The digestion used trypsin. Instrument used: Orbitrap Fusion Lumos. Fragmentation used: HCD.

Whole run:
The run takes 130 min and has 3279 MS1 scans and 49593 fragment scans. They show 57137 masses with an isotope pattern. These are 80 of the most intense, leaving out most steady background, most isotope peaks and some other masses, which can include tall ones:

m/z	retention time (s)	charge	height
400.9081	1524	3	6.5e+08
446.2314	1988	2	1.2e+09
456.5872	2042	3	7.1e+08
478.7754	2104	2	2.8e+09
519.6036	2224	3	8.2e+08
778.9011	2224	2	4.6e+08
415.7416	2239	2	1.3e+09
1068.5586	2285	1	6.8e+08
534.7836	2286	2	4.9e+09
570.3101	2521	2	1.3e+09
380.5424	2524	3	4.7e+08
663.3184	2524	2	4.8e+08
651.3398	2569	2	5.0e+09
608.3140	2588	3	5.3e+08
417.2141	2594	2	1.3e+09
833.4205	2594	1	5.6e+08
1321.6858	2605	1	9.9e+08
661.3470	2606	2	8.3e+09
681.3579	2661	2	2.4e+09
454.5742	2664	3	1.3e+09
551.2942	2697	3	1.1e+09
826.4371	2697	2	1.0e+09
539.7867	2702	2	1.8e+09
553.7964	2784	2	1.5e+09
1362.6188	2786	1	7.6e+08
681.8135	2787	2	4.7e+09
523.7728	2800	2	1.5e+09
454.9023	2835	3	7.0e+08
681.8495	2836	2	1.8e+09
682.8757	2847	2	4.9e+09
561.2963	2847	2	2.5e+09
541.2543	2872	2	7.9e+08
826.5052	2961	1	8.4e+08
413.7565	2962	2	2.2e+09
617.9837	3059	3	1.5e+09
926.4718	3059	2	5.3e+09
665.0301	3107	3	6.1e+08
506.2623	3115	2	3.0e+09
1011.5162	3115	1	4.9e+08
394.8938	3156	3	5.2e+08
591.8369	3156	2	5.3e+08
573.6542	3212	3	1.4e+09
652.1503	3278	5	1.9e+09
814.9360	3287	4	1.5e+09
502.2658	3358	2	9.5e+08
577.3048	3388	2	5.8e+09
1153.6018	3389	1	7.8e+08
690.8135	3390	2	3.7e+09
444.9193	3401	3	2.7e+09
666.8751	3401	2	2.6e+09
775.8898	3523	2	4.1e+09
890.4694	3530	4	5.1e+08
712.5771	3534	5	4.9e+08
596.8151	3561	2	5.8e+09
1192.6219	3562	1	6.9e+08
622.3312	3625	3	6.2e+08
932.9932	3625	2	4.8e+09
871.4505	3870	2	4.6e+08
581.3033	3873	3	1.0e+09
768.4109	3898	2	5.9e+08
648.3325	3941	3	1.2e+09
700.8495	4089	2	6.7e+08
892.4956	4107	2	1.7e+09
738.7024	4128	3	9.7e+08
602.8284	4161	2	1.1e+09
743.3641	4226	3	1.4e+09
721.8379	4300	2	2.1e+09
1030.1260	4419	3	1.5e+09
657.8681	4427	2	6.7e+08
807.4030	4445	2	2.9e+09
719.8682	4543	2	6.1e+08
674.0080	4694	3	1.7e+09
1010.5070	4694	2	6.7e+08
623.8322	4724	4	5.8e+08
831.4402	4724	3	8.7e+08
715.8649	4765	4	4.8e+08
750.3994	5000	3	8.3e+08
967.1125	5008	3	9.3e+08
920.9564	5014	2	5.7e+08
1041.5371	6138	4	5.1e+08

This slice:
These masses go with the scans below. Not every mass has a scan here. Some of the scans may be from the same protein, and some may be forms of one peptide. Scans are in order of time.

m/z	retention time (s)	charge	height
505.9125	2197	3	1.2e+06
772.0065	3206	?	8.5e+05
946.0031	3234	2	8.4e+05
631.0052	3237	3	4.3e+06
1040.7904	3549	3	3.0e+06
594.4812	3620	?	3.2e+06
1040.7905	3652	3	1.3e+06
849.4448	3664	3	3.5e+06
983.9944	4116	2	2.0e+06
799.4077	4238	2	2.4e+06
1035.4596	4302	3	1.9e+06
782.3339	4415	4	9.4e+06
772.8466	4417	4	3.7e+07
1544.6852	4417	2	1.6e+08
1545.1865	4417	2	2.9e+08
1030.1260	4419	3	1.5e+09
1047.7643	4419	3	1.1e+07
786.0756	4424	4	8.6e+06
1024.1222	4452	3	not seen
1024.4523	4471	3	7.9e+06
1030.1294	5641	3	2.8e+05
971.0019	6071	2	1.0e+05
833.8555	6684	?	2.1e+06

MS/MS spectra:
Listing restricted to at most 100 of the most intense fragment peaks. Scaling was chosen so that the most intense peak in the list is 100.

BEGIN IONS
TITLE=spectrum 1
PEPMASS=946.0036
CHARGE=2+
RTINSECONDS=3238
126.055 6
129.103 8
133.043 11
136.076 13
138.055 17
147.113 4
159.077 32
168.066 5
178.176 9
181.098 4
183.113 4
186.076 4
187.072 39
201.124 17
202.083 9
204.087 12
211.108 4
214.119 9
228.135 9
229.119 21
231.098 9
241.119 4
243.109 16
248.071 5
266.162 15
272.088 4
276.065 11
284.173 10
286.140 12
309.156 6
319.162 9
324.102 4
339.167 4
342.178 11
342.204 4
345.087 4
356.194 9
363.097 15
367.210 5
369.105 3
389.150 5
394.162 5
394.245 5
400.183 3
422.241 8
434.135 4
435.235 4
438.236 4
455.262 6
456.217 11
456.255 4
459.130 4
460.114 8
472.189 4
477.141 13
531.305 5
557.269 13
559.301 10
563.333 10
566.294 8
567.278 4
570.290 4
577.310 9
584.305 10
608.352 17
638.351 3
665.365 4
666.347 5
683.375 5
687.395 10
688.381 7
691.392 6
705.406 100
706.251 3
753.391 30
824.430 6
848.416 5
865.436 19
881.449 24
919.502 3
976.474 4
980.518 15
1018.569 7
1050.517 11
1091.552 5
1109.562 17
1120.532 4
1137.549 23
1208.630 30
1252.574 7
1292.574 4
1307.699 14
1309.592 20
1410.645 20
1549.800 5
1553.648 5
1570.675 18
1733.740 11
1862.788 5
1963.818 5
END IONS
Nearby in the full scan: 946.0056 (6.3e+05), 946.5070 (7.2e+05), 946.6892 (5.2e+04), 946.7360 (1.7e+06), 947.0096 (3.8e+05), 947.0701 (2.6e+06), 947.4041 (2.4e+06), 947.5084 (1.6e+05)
Fragment assignments: y3 +KGD at 319.162, y4 +H at 456.217, y5 +T at 557.269, y7 +PV at 753.391, y8 +A at 824.430, y9 +G at 881.449, y10 +V at 980.518, y11 +E at 1109.562, y12 +V at 1208.630, y13 +V at 1307.699, y15 +NQ at 1549.800, b2 +EV at 229.119, b3 +I at 342.204, b5 +NQ at 584.305, b6 +V at 683.375, y11-H2O at 1091.552, b2-H2O at 211.108, b4-H2O at 438.236, b5-H2O at 566.294, b5-NH3 at 567.278, b6-H2O at 665.365, b6-NH3 at 666.347, a2 at 201.124, int VGA at 228.135, int EVG at 286.140, int NQV at 342.178, int INQ at 356.194, int THK at 367.210, int PVTH at 435.235, int VINQ at 455.262, int PVTHK at 563.333
Sequence: EVINQVVEVGAPVTHKGD
Estimated probability: 0.99

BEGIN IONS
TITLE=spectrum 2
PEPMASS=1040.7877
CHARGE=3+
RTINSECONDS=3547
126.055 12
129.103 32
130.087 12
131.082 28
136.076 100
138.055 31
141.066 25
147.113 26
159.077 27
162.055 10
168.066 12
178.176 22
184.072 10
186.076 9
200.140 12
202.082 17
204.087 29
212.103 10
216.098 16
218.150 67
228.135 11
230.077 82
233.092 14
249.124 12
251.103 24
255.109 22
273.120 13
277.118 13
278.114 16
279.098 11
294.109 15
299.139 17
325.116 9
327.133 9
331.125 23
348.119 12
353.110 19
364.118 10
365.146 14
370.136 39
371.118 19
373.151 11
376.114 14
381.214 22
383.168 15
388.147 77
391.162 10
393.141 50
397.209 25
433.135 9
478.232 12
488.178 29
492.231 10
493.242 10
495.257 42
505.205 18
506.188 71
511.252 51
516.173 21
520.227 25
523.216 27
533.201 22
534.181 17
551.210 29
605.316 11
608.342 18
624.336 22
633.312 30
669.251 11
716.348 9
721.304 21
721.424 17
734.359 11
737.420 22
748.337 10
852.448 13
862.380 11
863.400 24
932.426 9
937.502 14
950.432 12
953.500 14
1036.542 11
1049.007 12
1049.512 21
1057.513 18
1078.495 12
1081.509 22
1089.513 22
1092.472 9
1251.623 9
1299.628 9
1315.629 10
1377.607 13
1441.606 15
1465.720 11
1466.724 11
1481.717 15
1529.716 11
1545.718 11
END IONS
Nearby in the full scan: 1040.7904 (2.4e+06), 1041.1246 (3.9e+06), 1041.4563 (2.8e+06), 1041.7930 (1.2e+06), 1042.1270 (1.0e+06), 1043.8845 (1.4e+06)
Fragment assignments: y1 +K at 147.113, y2 +A at 218.150, y3 +Y at 381.214, y4 +N at 495.257, y5 +I at 608.342, y6 +L at 721.424, y8 +TD at 937.502, y11 +SQM(diox) at 1315.629, y13 +TE at 1545.718, y19 2+ at 1089.513, b2 +GT at 159.077, b3 +N at 273.120, b4 +D at 388.147, b5 +Y at 551.210, y1-H2O at 129.103, y1-NH3 at 130.087, y2-H2O at 200.140, y4-NH3 at 478.232, b2-H2O at 141.066, b3-H2O at 255.109, b4-H2O at 370.136, b4-NH3 at 371.118, b5-H2O at 533.201, b5-NH3 at 534.181, a2 at 131.082, a5 at 523.216, int NDP at 327.133, int TND at 331.125, int PNGN at 383.168, int NDY at 393.141, int PNGNH at 520.227, int PNGNHL at 633.312, immonium Y at 136.076
Sequence: GTNDYYNDPNGNHLTESQM(diox)TDLINYAK
Estimated probability: 0.90

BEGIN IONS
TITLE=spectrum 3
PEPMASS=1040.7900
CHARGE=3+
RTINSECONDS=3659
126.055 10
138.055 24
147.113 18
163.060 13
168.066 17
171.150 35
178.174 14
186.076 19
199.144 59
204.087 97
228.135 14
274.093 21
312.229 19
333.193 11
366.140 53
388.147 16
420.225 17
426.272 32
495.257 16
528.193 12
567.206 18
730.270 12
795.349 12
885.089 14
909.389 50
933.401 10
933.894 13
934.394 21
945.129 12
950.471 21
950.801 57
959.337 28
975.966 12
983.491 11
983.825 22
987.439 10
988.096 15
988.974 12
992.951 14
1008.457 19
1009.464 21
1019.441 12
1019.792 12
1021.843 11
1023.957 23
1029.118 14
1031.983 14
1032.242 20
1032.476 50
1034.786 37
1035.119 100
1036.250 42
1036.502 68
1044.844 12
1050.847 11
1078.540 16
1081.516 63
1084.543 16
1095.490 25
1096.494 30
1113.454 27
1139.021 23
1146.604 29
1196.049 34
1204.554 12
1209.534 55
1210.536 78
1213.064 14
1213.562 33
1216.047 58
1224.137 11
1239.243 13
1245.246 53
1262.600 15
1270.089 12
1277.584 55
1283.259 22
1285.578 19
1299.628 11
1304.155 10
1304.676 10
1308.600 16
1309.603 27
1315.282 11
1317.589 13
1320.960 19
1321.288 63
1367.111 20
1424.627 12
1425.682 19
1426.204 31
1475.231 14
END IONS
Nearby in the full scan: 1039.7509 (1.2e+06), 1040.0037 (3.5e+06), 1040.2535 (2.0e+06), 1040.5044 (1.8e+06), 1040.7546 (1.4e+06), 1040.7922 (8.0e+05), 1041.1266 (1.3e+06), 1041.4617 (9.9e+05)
Fragment assignments: none made
Sequence: unassigned

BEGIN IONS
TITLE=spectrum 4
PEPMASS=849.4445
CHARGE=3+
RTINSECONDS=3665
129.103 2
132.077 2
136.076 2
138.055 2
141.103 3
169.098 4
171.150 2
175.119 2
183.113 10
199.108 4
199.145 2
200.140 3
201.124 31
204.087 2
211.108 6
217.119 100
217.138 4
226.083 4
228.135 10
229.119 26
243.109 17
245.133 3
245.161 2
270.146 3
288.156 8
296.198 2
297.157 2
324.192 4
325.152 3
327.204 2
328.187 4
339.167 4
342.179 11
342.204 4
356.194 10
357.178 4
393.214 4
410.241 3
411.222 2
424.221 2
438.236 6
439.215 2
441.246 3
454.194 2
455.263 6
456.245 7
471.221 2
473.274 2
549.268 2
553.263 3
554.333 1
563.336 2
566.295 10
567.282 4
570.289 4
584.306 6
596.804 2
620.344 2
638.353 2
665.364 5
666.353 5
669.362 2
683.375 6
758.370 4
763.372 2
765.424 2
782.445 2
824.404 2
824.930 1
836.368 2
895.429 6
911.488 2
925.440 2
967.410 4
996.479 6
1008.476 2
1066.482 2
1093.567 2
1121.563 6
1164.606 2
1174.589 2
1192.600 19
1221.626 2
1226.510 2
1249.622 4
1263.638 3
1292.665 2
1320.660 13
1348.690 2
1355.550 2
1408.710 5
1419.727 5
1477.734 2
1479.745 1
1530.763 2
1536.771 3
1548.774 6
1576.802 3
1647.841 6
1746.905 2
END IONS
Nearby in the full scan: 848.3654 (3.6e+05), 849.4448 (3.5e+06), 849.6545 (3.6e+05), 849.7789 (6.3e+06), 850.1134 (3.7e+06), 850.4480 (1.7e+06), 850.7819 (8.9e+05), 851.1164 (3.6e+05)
Relative to scan 1, this peptide measures about 655.32 Da heavier. Recurring here: scan 1's b2, b3, b5 and b6. Moved by the same mass: scan 1's y7 to 1408.710 (y14 here), y8 to 1479.745 (y15 here), y9 to 1536.771 (y16 here).
Fragment assignments: y2 +PT at 217.119, y3 +A at 288.156, y14 at 1408.710, y15 +A at 1479.745, y16 +G at 1536.771, b2 +EV at 229.119, b3 +I at 342.204, b4 +N at 456.245, b5 +Q at 584.306, b6 +V at 683.375, b7 +V at 782.445, b8 +E at 911.488, y2-H2O at 199.108, y3-H2O at 270.146, b2-H2O at 211.108, b3-H2O at 324.192, b4-H2O at 438.236, b4-NH3 at 439.215, b5-H2O at 566.295, b5-NH3 at 567.282, b6-H2O at 665.364, b6-NH3 at 666.353, b7-NH3 at 765.424, a2 at 201.124, int AP-CO at 141.103, int AP at 169.098, int VV-CO at 171.150, int VV at 199.145, int IN-CO at 200.140, int IN at 228.135, int NQ at 243.109, int VIN at 327.204, int VVE at 328.187, int NQV at 342.179, int INQ at 356.194, int EVGA at 357.178, int NQVV at 441.246, int VINQ at 455.263, int PVTHK at 563.336
Sequence: EVINQVVEVGAPVTHKGDESGLAPT
Estimated probability: 0.99

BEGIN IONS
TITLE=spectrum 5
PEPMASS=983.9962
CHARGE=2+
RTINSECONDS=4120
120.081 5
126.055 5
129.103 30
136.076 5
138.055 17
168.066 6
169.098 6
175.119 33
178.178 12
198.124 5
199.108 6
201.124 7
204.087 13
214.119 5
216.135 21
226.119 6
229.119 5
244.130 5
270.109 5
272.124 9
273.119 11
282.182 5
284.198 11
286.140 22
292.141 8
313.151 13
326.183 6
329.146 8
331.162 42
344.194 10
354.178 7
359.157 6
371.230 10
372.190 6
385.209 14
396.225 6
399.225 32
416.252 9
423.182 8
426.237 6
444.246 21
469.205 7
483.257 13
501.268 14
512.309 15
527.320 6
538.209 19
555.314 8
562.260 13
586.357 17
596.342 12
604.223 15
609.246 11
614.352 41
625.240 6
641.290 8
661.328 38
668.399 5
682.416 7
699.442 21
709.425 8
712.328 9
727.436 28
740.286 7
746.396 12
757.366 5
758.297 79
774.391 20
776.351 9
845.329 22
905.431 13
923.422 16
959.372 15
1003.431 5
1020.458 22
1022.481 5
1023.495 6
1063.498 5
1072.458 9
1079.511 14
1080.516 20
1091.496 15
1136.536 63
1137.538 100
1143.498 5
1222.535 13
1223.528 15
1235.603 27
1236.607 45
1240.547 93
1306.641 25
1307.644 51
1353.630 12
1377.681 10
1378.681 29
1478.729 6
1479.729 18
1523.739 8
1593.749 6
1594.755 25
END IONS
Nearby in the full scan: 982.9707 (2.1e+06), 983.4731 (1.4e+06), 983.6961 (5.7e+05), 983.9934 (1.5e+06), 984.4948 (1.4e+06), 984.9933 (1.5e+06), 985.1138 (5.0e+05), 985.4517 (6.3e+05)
Fragment assignments: y5 at 604.223, y7 +PG at 758.297, y8 +S at 845.329, y9 +N at 959.372, y10 +I at 1072.458, y11 +A at 1143.498, y12 +P at 1240.547, y13 +I at 1353.630, y15 +GL at 1523.739, b2 +SK at 216.135, b3 +D at 331.162, b4 +I at 444.246, b5 +G at 501.268, b6 +L at 614.352, b7 +I at 727.436, y7-H2O at 740.286, y12-H2O at 1222.535, y12-NH3 at 1223.528, b2-H2O at 198.124, b2-NH3 at 199.108, b3-H2O at 313.151, b4-H2O at 426.237, b5-H2O at 483.257, b6-H2O at 596.342, b7-H2O at 709.425, a4 at 416.252, a6 at 586.357, a7 at 699.442, int IPA at 282.182, int IGL at 284.198, int DIG at 286.140, int PGH at 292.141, int PAIN at 396.225, int DIGL at 399.225, int PGHM at 423.182, int PGHMD at 538.209, int PGHMDA at 609.246
Sequence: SKDIGLIPAINSPGHMDAM
Estimated probability: 0.99

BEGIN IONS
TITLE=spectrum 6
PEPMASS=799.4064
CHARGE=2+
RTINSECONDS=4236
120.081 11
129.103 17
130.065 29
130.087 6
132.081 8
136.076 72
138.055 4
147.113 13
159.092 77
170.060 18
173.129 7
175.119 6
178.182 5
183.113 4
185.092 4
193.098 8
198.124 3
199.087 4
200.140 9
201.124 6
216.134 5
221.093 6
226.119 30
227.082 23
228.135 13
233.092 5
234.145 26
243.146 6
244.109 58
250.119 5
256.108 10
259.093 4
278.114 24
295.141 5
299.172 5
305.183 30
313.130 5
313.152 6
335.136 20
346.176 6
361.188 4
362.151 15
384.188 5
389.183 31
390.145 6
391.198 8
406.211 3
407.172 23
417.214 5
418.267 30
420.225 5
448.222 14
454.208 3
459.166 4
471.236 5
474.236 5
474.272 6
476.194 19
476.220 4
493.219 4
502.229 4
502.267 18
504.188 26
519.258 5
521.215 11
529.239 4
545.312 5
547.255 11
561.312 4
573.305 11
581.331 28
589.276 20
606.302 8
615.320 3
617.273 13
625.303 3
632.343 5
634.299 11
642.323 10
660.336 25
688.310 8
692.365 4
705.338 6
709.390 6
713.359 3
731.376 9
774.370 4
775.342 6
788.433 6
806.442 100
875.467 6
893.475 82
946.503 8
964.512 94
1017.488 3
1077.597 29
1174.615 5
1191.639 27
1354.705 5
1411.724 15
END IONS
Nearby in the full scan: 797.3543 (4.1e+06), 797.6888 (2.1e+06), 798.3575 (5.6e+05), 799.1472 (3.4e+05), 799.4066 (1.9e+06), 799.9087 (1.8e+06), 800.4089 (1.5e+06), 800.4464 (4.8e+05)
Fragment assignments: y1 +K at 147.113, y2 +S at 234.145, y3 +A at 305.183, y4 +L at 418.267, y5 +Y at 581.331, y6 +Q at 709.390, y7 +P at 806.442, y8 +S at 893.475, y9 +A at 964.512, y10 +L at 1077.597, y11 +N at 1191.639, y12 +Y at 1354.705, y13 +G at 1411.724, b2 +WG at 244.109, b3 +Y at 407.172, b4 +N at 521.215, b5 +L at 634.299, b6 +A at 705.338, b9 +SPQ at 1017.488, y1-H2O at 129.103, y1-NH3 at 130.087, y2-H2O at 216.134, y6-NH3 at 692.365, y7-H2O at 788.433, y8-H2O at 875.467, y9-H2O at 946.503, y11-NH3 at 1174.615, b4-NH3 at 504.188, b5-NH3 at 617.273, b6-NH3 at 688.310, b7-NH3 at 775.342, a4 at 493.219, a5 at 606.302, int SP at 185.092, int GY-CO at 193.098, int PQ-CO at 198.124, int NL-CO at 200.140, int GY at 221.093, int PQ at 226.119, int NL at 228.135, int YN-CO at 250.119, int YN at 278.114, int SPQ-H2O at 295.141, int NLA at 299.172, int SPQ at 313.152, int GYN at 335.136, int ASPQ at 384.188, int PQY at 389.183, int YNL at 391.198, int GYNL at 448.222, int PQYL at 502.267, int PQYLA at 573.305, int PQYLAS at 660.336, immonium Y at 136.076, immonium W at 159.092
Sequence: WGYNLASPQYLASK
Estimated probability: 0.99

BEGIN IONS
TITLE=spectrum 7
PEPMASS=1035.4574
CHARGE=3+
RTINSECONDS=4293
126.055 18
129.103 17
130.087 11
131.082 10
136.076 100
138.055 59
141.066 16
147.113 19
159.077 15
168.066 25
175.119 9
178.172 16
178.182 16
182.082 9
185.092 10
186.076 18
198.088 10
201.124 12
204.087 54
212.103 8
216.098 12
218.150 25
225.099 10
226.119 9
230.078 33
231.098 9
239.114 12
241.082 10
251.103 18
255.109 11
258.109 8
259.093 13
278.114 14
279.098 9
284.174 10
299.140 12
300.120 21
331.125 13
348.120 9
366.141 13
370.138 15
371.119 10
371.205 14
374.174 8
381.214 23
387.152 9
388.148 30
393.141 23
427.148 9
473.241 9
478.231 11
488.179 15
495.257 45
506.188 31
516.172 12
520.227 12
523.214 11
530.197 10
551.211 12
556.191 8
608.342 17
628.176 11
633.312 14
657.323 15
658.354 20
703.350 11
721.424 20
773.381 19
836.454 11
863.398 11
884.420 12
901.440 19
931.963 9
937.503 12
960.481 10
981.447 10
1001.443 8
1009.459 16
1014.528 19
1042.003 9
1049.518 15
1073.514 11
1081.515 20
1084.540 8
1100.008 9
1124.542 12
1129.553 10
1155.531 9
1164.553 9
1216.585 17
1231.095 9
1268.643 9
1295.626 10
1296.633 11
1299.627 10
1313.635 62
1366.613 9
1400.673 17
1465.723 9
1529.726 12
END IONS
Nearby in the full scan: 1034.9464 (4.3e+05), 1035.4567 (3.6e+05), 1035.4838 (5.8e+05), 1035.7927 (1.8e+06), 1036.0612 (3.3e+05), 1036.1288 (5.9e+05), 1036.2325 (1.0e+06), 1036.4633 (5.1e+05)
Against scan 2, this peptide measures about 15.99 Da lighter. The peaks in common include that scan's b5, y1, y2, y3, y4, y5, y6 and y8. Shifted by that mass, divided by the ion's charge: that scan's y11 to 1299.627, y13 to 1529.726, y19 2+ to 1081.515.
Fragment assignments: y1 +K at 147.113, y2 +A at 218.150, y3 +Y at 381.214, y4 +N at 495.257, y5 +I at 608.342, y6 +L at 721.424, y7 +D at 836.454, y8 +T at 937.503, y9 +M(ox) at 1084.540, y11 +SQ at 1299.627, y13 +TE at 1529.726, y19 2+ at 1081.515, b2 +GT at 159.077, b4 +ND at 388.148, b5 +Y at 551.211, y1-H2O at 129.103, y1-NH3 at 130.087, y2-NH3 at 201.124, y4-NH3 at 478.231, y13-CH4SO at 1465.723, y19-CH4SO 2+ at 1049.518, b2-H2O at 141.066, b3-H2O at 255.109, b4-H2O at 370.138, b4-NH3 at 371.119, a2 at 131.082, a5 at 523.214, int TND at 331.125, int NDY at 393.141, int PNGNH at 520.227, int PNGNHL at 633.312, immonium Y at 136.076
Sequence: GTNDYYNDPNGNHLTESQM(ox)TDLINYAK
Estimated probability: 0.98

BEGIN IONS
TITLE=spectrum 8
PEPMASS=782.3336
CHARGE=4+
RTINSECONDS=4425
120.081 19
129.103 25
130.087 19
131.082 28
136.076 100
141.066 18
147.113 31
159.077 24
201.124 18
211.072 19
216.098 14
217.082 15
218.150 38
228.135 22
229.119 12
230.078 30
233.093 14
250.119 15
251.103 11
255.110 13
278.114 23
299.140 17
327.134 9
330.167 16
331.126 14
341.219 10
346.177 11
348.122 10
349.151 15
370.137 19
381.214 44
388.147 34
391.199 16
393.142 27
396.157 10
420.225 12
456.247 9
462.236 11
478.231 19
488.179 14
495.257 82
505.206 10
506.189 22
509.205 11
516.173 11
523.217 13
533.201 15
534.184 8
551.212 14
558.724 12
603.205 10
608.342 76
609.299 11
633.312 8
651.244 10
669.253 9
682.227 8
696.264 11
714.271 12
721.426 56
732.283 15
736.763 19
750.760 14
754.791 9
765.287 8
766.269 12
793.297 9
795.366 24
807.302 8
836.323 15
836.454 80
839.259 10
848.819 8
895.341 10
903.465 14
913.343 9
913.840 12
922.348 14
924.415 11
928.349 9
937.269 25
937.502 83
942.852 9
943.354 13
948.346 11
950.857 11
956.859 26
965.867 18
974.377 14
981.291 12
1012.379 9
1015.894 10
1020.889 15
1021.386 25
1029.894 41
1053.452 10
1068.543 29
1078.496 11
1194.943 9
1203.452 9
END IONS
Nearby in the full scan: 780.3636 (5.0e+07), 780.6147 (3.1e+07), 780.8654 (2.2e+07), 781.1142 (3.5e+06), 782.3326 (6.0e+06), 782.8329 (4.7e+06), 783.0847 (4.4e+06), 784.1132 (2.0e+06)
Compared with scan 2, this peptide measures about 5.96 Da heavier. The peaks in common include that scan's b5, y1, y2, y3, y4, y5, y6 and y8.
Fragment assignments: y1 +K at 147.113, y2 +A at 218.150, y3 +Y at 381.214, y4 +N at 495.257, y5 +I at 608.342, y6 +L at 721.426, y7 +D at 836.454, y8 +T at 937.502, y9 +M at 1068.543, b2 +GT at 159.077, b4 +ND at 388.147, b5 +Y at 551.212, b6 +Y at 714.271, b8 +ND(ca) at 981.291, b13 2+ at 750.760, b14 2+ +L at 807.302, b16 2+ +TE at 922.348, b17 2+ +S at 965.867, b18 2+ +Q at 1029.894, b21 2+ +MTD at 1203.452, y1-H2O at 129.103, y1-NH3 at 130.087, y2-NH3 at 201.124, y4-NH3 at 478.231, y11-H2O 2+ at 633.312, b2-H2O at 141.066, b3-H2O at 255.110, b4-H2O at 370.137, b5-H2O at 533.201, b5-NH3 at 534.184, b6-H2O at 696.264, b15-H2O 2+ at 848.819, b16-H2O 2+ at 913.343, b16-NH3 2+ at 913.840, b17-H2O 2+ at 956.859, b18-H2O 2+ at 1020.889, b18-NH3 2+ at 1021.386, b21-NH3 2+ at 1194.943, a2 at 131.082, a5 at 523.217, int TN at 216.098, int ES at 217.082, int IN at 228.135, int DL at 229.119, int ND at 230.078, int YN-CO at 250.119, int YN at 278.114, int YY-CO at 299.140, int YY at 327.134, int TDL at 330.167, int TND at 331.126, int LIN at 341.219, int MTD at 348.122, int NYA at 349.151, int INY at 391.199, int NDY at 393.142, int DLIN at 456.247, int INYA at 462.236, immonium Y at 136.076
Sequence: GTNDYYNDPNGNHLTESQMTDLINYAK and a calcium ion in place of two protons (+37.947 Da), position not fixed by the fragments
Estimated probability: 0.90

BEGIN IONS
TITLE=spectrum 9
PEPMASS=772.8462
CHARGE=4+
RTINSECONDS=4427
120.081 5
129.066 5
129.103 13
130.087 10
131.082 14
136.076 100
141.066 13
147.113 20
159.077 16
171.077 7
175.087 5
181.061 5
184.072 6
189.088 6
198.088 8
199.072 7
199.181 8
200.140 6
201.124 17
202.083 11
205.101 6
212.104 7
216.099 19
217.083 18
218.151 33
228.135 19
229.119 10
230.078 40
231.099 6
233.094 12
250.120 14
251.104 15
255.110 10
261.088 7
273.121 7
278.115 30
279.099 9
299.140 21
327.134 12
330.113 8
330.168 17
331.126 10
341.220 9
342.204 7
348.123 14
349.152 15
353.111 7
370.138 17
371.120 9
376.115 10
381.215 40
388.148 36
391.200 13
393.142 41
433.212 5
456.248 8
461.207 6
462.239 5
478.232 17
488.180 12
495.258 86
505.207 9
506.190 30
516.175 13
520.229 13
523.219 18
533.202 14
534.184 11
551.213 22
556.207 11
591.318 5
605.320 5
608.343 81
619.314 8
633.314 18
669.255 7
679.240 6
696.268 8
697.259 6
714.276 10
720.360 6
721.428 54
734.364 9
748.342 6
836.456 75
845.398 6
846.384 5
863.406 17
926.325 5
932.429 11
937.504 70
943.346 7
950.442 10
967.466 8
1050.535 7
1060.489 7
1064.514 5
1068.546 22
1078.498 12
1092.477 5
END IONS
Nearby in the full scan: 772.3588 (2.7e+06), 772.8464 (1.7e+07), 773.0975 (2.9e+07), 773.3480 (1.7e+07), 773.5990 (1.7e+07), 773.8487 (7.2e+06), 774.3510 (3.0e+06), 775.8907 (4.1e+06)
Compared with scan 7, the neutral mass is about 15.99 Da lighter. The peaks in common include that scan's y1, y2, y3, y4, y5, y6, y7 and y8. Moved by the same mass: scan 7's y9 to 1068.546.
Fragment assignments: y1 +K at 147.113, y2 +A at 218.151, y3 +Y at 381.215, y4 +N at 495.258, y5 +I at 608.343, y6 +L at 721.428, y7 +D at 836.456, y8 +T at 937.504, y9 +M at 1068.546, b2 +GT at 159.077, b3 +N at 273.121, b4 +D at 388.148, b5 +Y at 551.213, b6 +Y at 714.276, b8 +ND at 943.346, y1-H2O at 129.103, y1-NH3 at 130.087, y2-H2O at 200.140, y2-NH3 at 201.124, y4-NH3 at 478.232, y5-NH3 at 591.318, y9-H2O at 1050.535, y11-H2O 2+ at 633.314, y19-H2O 2+ at 1064.514, b2-H2O at 141.066, b3-H2O at 255.110, b4-H2O at 370.138, b4-NH3 at 371.120, b5-H2O at 533.202, b5-NH3 at 534.184, b6-H2O at 696.268, b8-NH3 at 926.325, a2 at 131.082, a5 at 523.219, int ES-CO at 189.088, int TN-H2O at 198.088, int ES-H2O at 199.072, int ND-CO at 202.083, int MT-CO at 205.101, int PN at 212.104, int TN at 216.099, int ES at 217.083, int IN at 228.135, int DL at 229.119, int ND at 230.078, int TE at 231.099, int MT at 233.094, int YN-CO at 250.120, int DY-CO at 251.104, int YN at 278.115, int DY at 279.099, int YY-CO at 299.140, int YY at 327.134, int MTD-H2O at 330.113, int TDL at 330.168, int TND at 331.126, int LIN at 341.220, int DLI at 342.204, int MTD at 348.123, int NYA at 349.152, int INY at 391.200, int NDY at 393.142, int DLIN at 456.248, int MTDL at 461.207, int INYA at 462.239, int PNGNH at 520.229, int NDYY at 556.207, immonium Y at 136.076
Sequence: GTNDYYNDPNGNHLTESQMTDLINYAK
Estimated probability: 0.99

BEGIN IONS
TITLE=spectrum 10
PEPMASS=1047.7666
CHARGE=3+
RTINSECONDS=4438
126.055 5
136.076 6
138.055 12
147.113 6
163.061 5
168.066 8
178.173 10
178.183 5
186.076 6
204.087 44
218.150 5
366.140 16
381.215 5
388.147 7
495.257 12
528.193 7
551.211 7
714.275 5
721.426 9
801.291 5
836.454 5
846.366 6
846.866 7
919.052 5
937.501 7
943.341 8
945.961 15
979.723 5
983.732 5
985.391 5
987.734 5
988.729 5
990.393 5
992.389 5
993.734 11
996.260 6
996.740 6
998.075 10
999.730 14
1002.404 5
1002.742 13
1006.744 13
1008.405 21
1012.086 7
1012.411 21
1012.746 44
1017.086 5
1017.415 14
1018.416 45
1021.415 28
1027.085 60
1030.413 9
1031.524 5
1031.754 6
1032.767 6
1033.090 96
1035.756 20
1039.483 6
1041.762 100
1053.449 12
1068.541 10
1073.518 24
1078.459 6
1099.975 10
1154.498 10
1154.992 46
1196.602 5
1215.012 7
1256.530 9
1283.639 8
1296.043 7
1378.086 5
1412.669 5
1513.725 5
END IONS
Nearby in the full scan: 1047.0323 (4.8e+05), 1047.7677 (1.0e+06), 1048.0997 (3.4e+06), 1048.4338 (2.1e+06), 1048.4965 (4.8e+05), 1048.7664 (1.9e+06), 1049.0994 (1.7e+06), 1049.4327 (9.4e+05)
Compared with scan 9, this peptide measures about 52.92 Da heavier. Shared peaks include scan 9's y1, y2, y3, y4, y6, y7, y8 and y9. Shifted by that mass: scan 9's b8 to 996.260.
Fragment assignments: y1 +K at 147.113, y2 +A at 218.150, y3 +Y at 381.215, y4 +N at 495.257, y6 +LI at 721.426, y7 +D at 836.454, y8 +T at 937.501, y9 +M at 1068.541, y10 +Q at 1196.602, y11 +S at 1283.639, y12 +E at 1412.669, y13 +T at 1513.725, y19 2+ at 1073.518, y22 2+ +YND(fe) at 1296.043, b4 at 388.147, b5 +Y at 551.211, b6 +Y at 714.275, b8 +ND(fe) at 996.260, precursor-H2O 3+ at 1041.762, immonium Y at 136.076
Sequence: GTNDYYNDPNGNHLTESQMTDLINYAK + an iron(III) ion in place of three protons (+52.911 Da) (site open)
Estimated probability: 0.90

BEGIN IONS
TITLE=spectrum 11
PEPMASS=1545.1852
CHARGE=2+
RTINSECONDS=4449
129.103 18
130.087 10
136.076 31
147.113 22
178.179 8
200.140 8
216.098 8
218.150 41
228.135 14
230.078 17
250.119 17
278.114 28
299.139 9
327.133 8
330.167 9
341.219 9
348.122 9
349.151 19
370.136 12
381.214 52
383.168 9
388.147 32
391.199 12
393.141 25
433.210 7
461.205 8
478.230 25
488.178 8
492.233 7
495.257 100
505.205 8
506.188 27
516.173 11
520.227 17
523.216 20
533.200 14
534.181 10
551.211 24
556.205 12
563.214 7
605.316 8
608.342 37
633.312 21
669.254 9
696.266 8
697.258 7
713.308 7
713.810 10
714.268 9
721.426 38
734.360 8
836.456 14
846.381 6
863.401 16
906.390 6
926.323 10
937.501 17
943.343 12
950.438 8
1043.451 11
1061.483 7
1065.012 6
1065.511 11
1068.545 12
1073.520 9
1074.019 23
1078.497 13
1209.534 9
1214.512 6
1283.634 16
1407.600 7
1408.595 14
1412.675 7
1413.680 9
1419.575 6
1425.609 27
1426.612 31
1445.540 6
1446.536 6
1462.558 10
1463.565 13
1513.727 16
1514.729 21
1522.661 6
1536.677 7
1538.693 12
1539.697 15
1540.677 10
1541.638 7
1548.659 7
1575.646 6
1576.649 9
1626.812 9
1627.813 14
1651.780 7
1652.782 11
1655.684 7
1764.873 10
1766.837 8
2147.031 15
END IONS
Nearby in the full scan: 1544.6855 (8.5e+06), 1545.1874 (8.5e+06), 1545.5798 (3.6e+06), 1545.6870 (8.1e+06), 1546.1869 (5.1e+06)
Compared with scan 9, the neutral mass is about 1.00 Da heavier. Recurring here: scan 9's y2, y3, y4, y5, y6, y7, y8 and y9.
Fragment assignments: y1 +K at 147.113, y2 +A at 218.150, y3 +Y at 381.214, y4 +N at 495.257, y5 +I at 608.342, y6 +L at 721.426, y7 +D at 836.456, y8 +T at 937.501, y9 +M at 1068.545, y11 +SQ at 1283.634, y12 +E at 1412.675, y13 +T at 1513.727, y14 +L at 1626.812, y19 at 2147.031, y19 2+ at 1074.019, b4 at 388.147, b5 +Y at 551.211, b6 +Y at 714.268, b8 +ND at 943.343, y1-H2O at 129.103, y1-NH3 at 130.087, y2-H2O at 200.140, y4-NH3 at 478.230, y19-H2O 2+ at 1065.012, b4-H2O at 370.136, b5-H2O at 533.200, b5-NH3 at 534.181, b6-H2O at 696.266, b8-NH3 at 926.323, b13-H2O at 1445.540, a5 at 523.216, precursor-NH3 2+ at 1536.677, int TN at 216.098, int IN at 228.135, int ND at 230.078, int YN-CO at 250.119, int YN at 278.114, int YY-CO at 299.139, int YY at 327.133, int TDL at 330.167, int LIN at 341.219, int MTD at 348.122, int NYA at 349.151, int INY at 391.199, int NDY at 393.141, int MTDL at 461.205, int NDYY at 556.205, immonium Y at 136.076, y19-H2O 2+ isotope at 1065.511, y12 isotope at 1413.680, b13-H2O isotope at 1446.536, y13 isotope at 1514.729, y14 isotope at 1627.813
Sequence: GTNDYYNDPN(deam)GNHLTESQMTDLINYAK
Estimated probability: 0.75
Other candidates: GTNDYYNDPNGN(deam)HLTESQMTDLINYAK (confidence 0.15)
The doubt is over which residue is modified.

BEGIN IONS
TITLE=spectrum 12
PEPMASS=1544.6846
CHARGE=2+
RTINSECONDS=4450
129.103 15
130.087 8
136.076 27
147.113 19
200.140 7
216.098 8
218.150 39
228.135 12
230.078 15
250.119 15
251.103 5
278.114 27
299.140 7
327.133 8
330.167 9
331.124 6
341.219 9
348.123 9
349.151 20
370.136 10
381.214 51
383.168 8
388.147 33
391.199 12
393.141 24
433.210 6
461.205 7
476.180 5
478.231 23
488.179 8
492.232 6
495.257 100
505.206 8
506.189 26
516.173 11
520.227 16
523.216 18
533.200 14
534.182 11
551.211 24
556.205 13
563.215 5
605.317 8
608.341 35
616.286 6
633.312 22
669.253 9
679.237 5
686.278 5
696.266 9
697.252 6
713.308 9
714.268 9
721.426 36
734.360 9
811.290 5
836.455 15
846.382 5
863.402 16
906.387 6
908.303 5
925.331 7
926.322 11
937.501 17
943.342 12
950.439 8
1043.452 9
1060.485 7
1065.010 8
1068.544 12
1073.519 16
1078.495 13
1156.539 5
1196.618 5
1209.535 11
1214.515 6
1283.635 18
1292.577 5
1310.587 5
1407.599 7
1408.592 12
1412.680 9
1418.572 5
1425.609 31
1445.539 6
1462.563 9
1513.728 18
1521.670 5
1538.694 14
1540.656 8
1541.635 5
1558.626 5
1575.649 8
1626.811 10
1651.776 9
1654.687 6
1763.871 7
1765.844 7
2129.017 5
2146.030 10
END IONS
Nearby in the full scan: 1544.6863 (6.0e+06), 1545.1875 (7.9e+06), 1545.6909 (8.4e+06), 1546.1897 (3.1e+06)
The same neutral mass as scan 9, in a different charge state and at about the same time. Shared peaks include that scan's y2, y3, y4, y5, y6, y7, y8 and y9.
Fragment assignments: y1 +K at 147.113, y2 +A at 218.150, y3 +Y at 381.214, y4 +N at 495.257, y5 +I at 608.341, y6 +L at 721.426, y7 +D at 836.455, y8 +T at 937.501, y9 +M at 1068.544, y11 +SQ at 1283.635, y12 +E at 1412.680, y13 +T at 1513.728, y14 +L at 1626.811, y15 +H at 1763.871, y19 at 2146.030, y19 2+ at 1073.519, b4 at 388.147, b5 +Y at 551.211, b6 +Y at 714.268, b8 +ND at 943.342, b13 at 1462.563, b14 +L at 1575.649, y1-H2O at 129.103, y1-NH3 at 130.087, y2-H2O at 200.140, y4-NH3 at 478.231, y19-NH3 at 2129.017, y19-NH3 2+ at 1065.010, b4-H2O at 370.136, b5-H2O at 533.200, b5-NH3 at 534.182, b6-H2O at 696.266, b6-NH3 at 697.252, b7-NH3 at 811.290, b8-H2O at 925.331, b8-NH3 at 926.322, b13-NH3 at 1445.539, b14-NH3 at 1558.626, a5 at 523.216, a6 at 686.278, int TN at 216.098, int IN at 228.135, int ND at 230.078, int YN-CO at 250.119, int YN at 278.114, int YY-CO at 299.140, int YY at 327.133, int TDL at 330.167, int TND at 331.124, int LIN at 341.219, int MTD at 348.123, int NYA at 349.151, int PNGN at 383.168, int INY at 391.199, int NDY at 393.141, int MTDL at 461.205, int ESQM at 476.180, int PNGNH at 520.227, int NDYY at 556.205, int PNGNHL at 633.312, immonium Y at 136.076
Sequence: GTNDYYNDPNGNHLTESQMTDLINYAK
Estimated probability: 0.99

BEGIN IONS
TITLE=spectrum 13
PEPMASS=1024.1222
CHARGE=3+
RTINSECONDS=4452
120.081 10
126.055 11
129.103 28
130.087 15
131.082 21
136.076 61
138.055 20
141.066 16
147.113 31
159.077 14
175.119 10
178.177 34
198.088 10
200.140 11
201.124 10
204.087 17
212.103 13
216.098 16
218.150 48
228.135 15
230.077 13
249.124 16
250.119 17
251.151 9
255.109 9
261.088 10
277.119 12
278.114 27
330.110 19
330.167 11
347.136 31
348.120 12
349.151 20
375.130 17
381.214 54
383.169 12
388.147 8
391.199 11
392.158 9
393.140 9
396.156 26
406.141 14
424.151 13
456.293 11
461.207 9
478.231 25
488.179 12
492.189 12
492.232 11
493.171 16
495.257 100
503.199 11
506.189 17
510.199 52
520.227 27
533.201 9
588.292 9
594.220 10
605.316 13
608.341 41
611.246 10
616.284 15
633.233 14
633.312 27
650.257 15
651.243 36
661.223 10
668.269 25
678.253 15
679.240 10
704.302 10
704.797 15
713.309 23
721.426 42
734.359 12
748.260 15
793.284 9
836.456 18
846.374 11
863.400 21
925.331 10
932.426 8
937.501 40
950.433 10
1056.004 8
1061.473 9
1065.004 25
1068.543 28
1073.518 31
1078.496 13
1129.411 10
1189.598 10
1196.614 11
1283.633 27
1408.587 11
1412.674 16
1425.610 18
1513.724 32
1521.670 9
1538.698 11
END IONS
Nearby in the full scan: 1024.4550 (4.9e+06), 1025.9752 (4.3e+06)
Fragment assignments: none made
Sequence: none found

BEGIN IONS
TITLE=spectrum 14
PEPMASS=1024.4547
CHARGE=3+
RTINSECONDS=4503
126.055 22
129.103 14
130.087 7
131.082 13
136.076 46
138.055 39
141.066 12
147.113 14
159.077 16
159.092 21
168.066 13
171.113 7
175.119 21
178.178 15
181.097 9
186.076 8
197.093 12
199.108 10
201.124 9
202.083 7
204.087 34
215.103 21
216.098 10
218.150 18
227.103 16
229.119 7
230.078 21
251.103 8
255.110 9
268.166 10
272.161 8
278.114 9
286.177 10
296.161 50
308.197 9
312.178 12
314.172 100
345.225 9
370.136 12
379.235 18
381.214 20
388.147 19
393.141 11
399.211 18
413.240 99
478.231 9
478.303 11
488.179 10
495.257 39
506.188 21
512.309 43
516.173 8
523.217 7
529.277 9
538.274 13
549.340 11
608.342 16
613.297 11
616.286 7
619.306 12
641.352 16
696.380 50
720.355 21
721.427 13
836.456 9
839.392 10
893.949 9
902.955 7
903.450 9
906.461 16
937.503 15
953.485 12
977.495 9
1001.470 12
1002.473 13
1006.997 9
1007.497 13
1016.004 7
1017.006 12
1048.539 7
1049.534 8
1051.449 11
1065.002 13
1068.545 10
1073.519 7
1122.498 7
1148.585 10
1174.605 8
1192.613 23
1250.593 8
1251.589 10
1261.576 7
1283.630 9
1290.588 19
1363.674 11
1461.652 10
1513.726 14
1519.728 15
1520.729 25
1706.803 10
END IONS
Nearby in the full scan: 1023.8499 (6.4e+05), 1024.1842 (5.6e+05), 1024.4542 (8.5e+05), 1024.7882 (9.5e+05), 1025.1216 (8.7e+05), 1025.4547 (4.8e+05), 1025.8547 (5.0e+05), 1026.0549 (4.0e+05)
Fragment assignments: y1 +K at 147.113, y2 +A at 218.150, y3 +Y at 381.214, y4 +N at 495.257, y5 +I at 608.342, y6 +L at 721.427, y7 +D at 836.456, y8 +T at 937.503, y9 +M at 1068.545, y11 +SQ at 1283.630, y13 +TE at 1513.726, y19 2+ at 1065.002, b2 +GT at 159.077, b4 +ND at 388.147, y1-H2O at 129.103, y1-NH3 at 130.087, y2-NH3 at 201.124, y4-NH3 at 478.231, y5-NH3 2+ at 296.161, b2-H2O at 141.066, b3-H2O at 255.110, b4-H2O at 370.136, a2 at 131.082, int NDY at 393.141, int PNGN(-nh3)HL at 616.286, immonium Y at 136.076
Sequence: GTNDYYNDPNGN(-nh3)HLTESQMTDLINYAK
Estimated probability: 0.25
Other candidates: GTNDYYNDPN(-nh3)GNHLTESQMTDLINYAK (confidence 0.25); GTNDYYN(-nh3)DPNGNHLTESQMTDLINYAK (confidence 0.15)
The doubt is over which residue is modified.

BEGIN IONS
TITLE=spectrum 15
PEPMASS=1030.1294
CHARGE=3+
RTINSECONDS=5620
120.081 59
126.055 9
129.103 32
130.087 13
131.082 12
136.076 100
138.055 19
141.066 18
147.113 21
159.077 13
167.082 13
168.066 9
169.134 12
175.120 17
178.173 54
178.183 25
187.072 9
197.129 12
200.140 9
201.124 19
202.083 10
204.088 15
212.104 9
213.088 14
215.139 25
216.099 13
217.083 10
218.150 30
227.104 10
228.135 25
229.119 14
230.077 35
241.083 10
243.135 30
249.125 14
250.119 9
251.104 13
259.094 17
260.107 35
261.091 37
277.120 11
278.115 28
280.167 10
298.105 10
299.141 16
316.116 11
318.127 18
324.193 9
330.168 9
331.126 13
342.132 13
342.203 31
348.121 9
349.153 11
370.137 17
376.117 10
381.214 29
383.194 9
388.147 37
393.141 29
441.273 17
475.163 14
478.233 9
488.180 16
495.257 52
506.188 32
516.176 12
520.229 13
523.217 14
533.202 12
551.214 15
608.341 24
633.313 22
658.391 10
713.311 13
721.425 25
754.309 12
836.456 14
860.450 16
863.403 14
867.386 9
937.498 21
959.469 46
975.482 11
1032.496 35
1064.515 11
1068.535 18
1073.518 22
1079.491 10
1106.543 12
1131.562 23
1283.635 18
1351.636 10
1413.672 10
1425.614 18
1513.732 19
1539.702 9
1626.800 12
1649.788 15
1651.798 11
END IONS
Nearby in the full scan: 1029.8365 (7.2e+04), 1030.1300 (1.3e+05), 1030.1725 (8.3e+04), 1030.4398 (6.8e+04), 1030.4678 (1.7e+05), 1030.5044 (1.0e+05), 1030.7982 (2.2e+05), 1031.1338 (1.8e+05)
The same neutral mass as scan 9, at another charge, but 20 min later. Shared peaks include that scan's y2, y3, y4, y5, y6, y7, y8 and y9.
Fragment assignments: y1 +K at 147.113, y2 +A at 218.150, y3 +Y at 381.214, y4 +N at 495.257, y5 +I at 608.341, y6 +L at 721.425, y7 +D at 836.456, y8 +T at 937.498, y9 +M at 1068.535, y11 +SQ at 1283.635, y13 +TE at 1513.732, y14 +L at 1626.800, y19 2+ at 1073.518, b2 +GT at 159.077, b4 +ND at 388.147, b5 +Y at 551.214, y1-H2O at 129.103, y1-NH3 at 130.087, y2-H2O at 200.140, y2-NH3 at 201.124, y4-NH3 at 478.233, y11-H2O 2+ at 633.313, y19-H2O 2+ at 1064.515, b2-H2O at 141.066, b4-H2O at 370.137, b5-H2O at 533.202, a2 at 131.082, a5 at 523.217, int TDL at 330.168, int TND at 331.126, int DLI at 342.203, int MTD at 348.121, int NYA at 349.153, int NDY at 393.141, int PNGNH at 520.229, immonium Y at 136.076
Sequence: GTNDYYNDPNGNHLTESQMTDLINYAK
Estimated probability: 0.99

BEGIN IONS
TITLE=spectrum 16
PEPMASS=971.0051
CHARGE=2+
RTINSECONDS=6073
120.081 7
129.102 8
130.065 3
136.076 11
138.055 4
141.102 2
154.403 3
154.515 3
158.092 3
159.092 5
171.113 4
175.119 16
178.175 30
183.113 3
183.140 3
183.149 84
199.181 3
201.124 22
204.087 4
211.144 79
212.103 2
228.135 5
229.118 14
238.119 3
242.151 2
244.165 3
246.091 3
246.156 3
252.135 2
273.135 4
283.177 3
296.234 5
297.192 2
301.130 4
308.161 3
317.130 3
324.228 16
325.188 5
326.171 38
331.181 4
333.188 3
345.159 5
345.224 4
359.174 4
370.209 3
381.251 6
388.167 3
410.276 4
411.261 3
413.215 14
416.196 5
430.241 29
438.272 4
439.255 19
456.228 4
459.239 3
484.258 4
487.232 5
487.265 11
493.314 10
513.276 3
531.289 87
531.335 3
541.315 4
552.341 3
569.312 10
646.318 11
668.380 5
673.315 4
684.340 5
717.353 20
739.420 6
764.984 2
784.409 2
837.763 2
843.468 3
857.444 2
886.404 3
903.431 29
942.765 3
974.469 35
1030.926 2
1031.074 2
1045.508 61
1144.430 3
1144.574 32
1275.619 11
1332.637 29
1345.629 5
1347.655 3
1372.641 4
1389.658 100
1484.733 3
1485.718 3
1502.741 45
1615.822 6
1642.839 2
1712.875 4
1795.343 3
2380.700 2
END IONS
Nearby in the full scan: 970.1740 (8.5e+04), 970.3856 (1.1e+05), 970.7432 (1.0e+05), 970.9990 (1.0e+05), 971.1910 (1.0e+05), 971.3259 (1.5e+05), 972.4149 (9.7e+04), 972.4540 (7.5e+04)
Fragment assignments: y1 +R at 175.119, y2 +A at 246.156, y3 +S at 333.188, y4 +P at 430.241, y5 +T at 531.289, y6 +D at 646.318, y7 +A at 717.353, y8 +W at 903.431, y9 +A at 974.469, y10 +A at 1045.508, y11 +V at 1144.574, y12 +M at 1275.619, y13 +G at 1332.637, y14 +G at 1389.658, y15 +I at 1502.741, y16 +I at 1615.822, y17 +P at 1712.875, b2 +DI at 229.118, b3 +P at 326.171, b4 +I at 439.255, b5 +I at 552.341, y1-NH3 at 158.092, y4-NH3 at 413.215, y5-H2O at 513.276, y8-NH3 at 886.404, y14-NH3 at 1372.641, y15-H2O at 1484.733, y15-NH3 at 1485.718, b3-H2O at 308.161, a2 at 201.124, a4 at 411.261, int IG at 171.113, int IP-CO at 183.149, int IP at 211.144, int IGG at 228.135, int VAA at 242.151, int GGM at 246.091, int IPI at 324.228, int GGMV at 345.159, int IGGM at 359.174, int PIIG at 381.251, int PIIGG at 438.272, int PIIGGM at 569.312, immonium W at 159.092
Sequence: DIPIIGGMVAAWADTPSAR
Estimated probability: 0.99

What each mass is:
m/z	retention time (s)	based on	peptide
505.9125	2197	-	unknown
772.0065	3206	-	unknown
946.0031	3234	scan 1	EVINQVVEVGAPVTHKGD
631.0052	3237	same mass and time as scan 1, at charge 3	EVINQVVEVGAPVTHKGD
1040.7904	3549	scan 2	GTNDYYNDPNGNHLTESQM(diox)TDLINYAK
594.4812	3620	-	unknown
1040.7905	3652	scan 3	unknown
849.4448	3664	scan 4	EVINQVVEVGAPVTHKGDESGLAPT
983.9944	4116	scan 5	SKDIGLIPAINSPGHMDAM
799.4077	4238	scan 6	WGYNLASPQYLASK
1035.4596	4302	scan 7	GTNDYYNDPNGNHLTESQM(ox)TDLINYAK
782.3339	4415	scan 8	GTNDYYNDPNGNHLTESQMTDLINYAK plus a calcium ion in place of two protons (+37.947 Da), site not determined
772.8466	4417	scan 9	GTNDYYNDPNGNHLTESQMTDLINYAK
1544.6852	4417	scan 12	GTNDYYNDPNGNHLTESQMTDLINYAK
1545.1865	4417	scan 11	GTNDYYNDPN(deam)GNHLTESQMTDLINYAK (site uncertain)
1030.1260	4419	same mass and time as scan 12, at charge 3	GTNDYYNDPNGNHLTESQMTDLINYAK
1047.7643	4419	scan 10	GTNDYYNDPNGNHLTESQMTDLINYAK and an iron(III) ion in place of three protons (+52.911 Da), position not fixed by the fragments
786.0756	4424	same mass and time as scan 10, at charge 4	GTNDYYNDPNGNHLTESQMTDLINYAK, carrying an iron(III) ion in place of three protons (+52.911 Da) at an undetermined site
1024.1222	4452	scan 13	unknown
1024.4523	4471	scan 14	GTNDYYNDPNGN(-nh3)HLTESQMTDLINYAK (only a guess)
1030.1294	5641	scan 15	GTNDYYNDPNGNHLTESQMTDLINYAK
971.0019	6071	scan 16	DIPIIGGMVAAWADTPSAR
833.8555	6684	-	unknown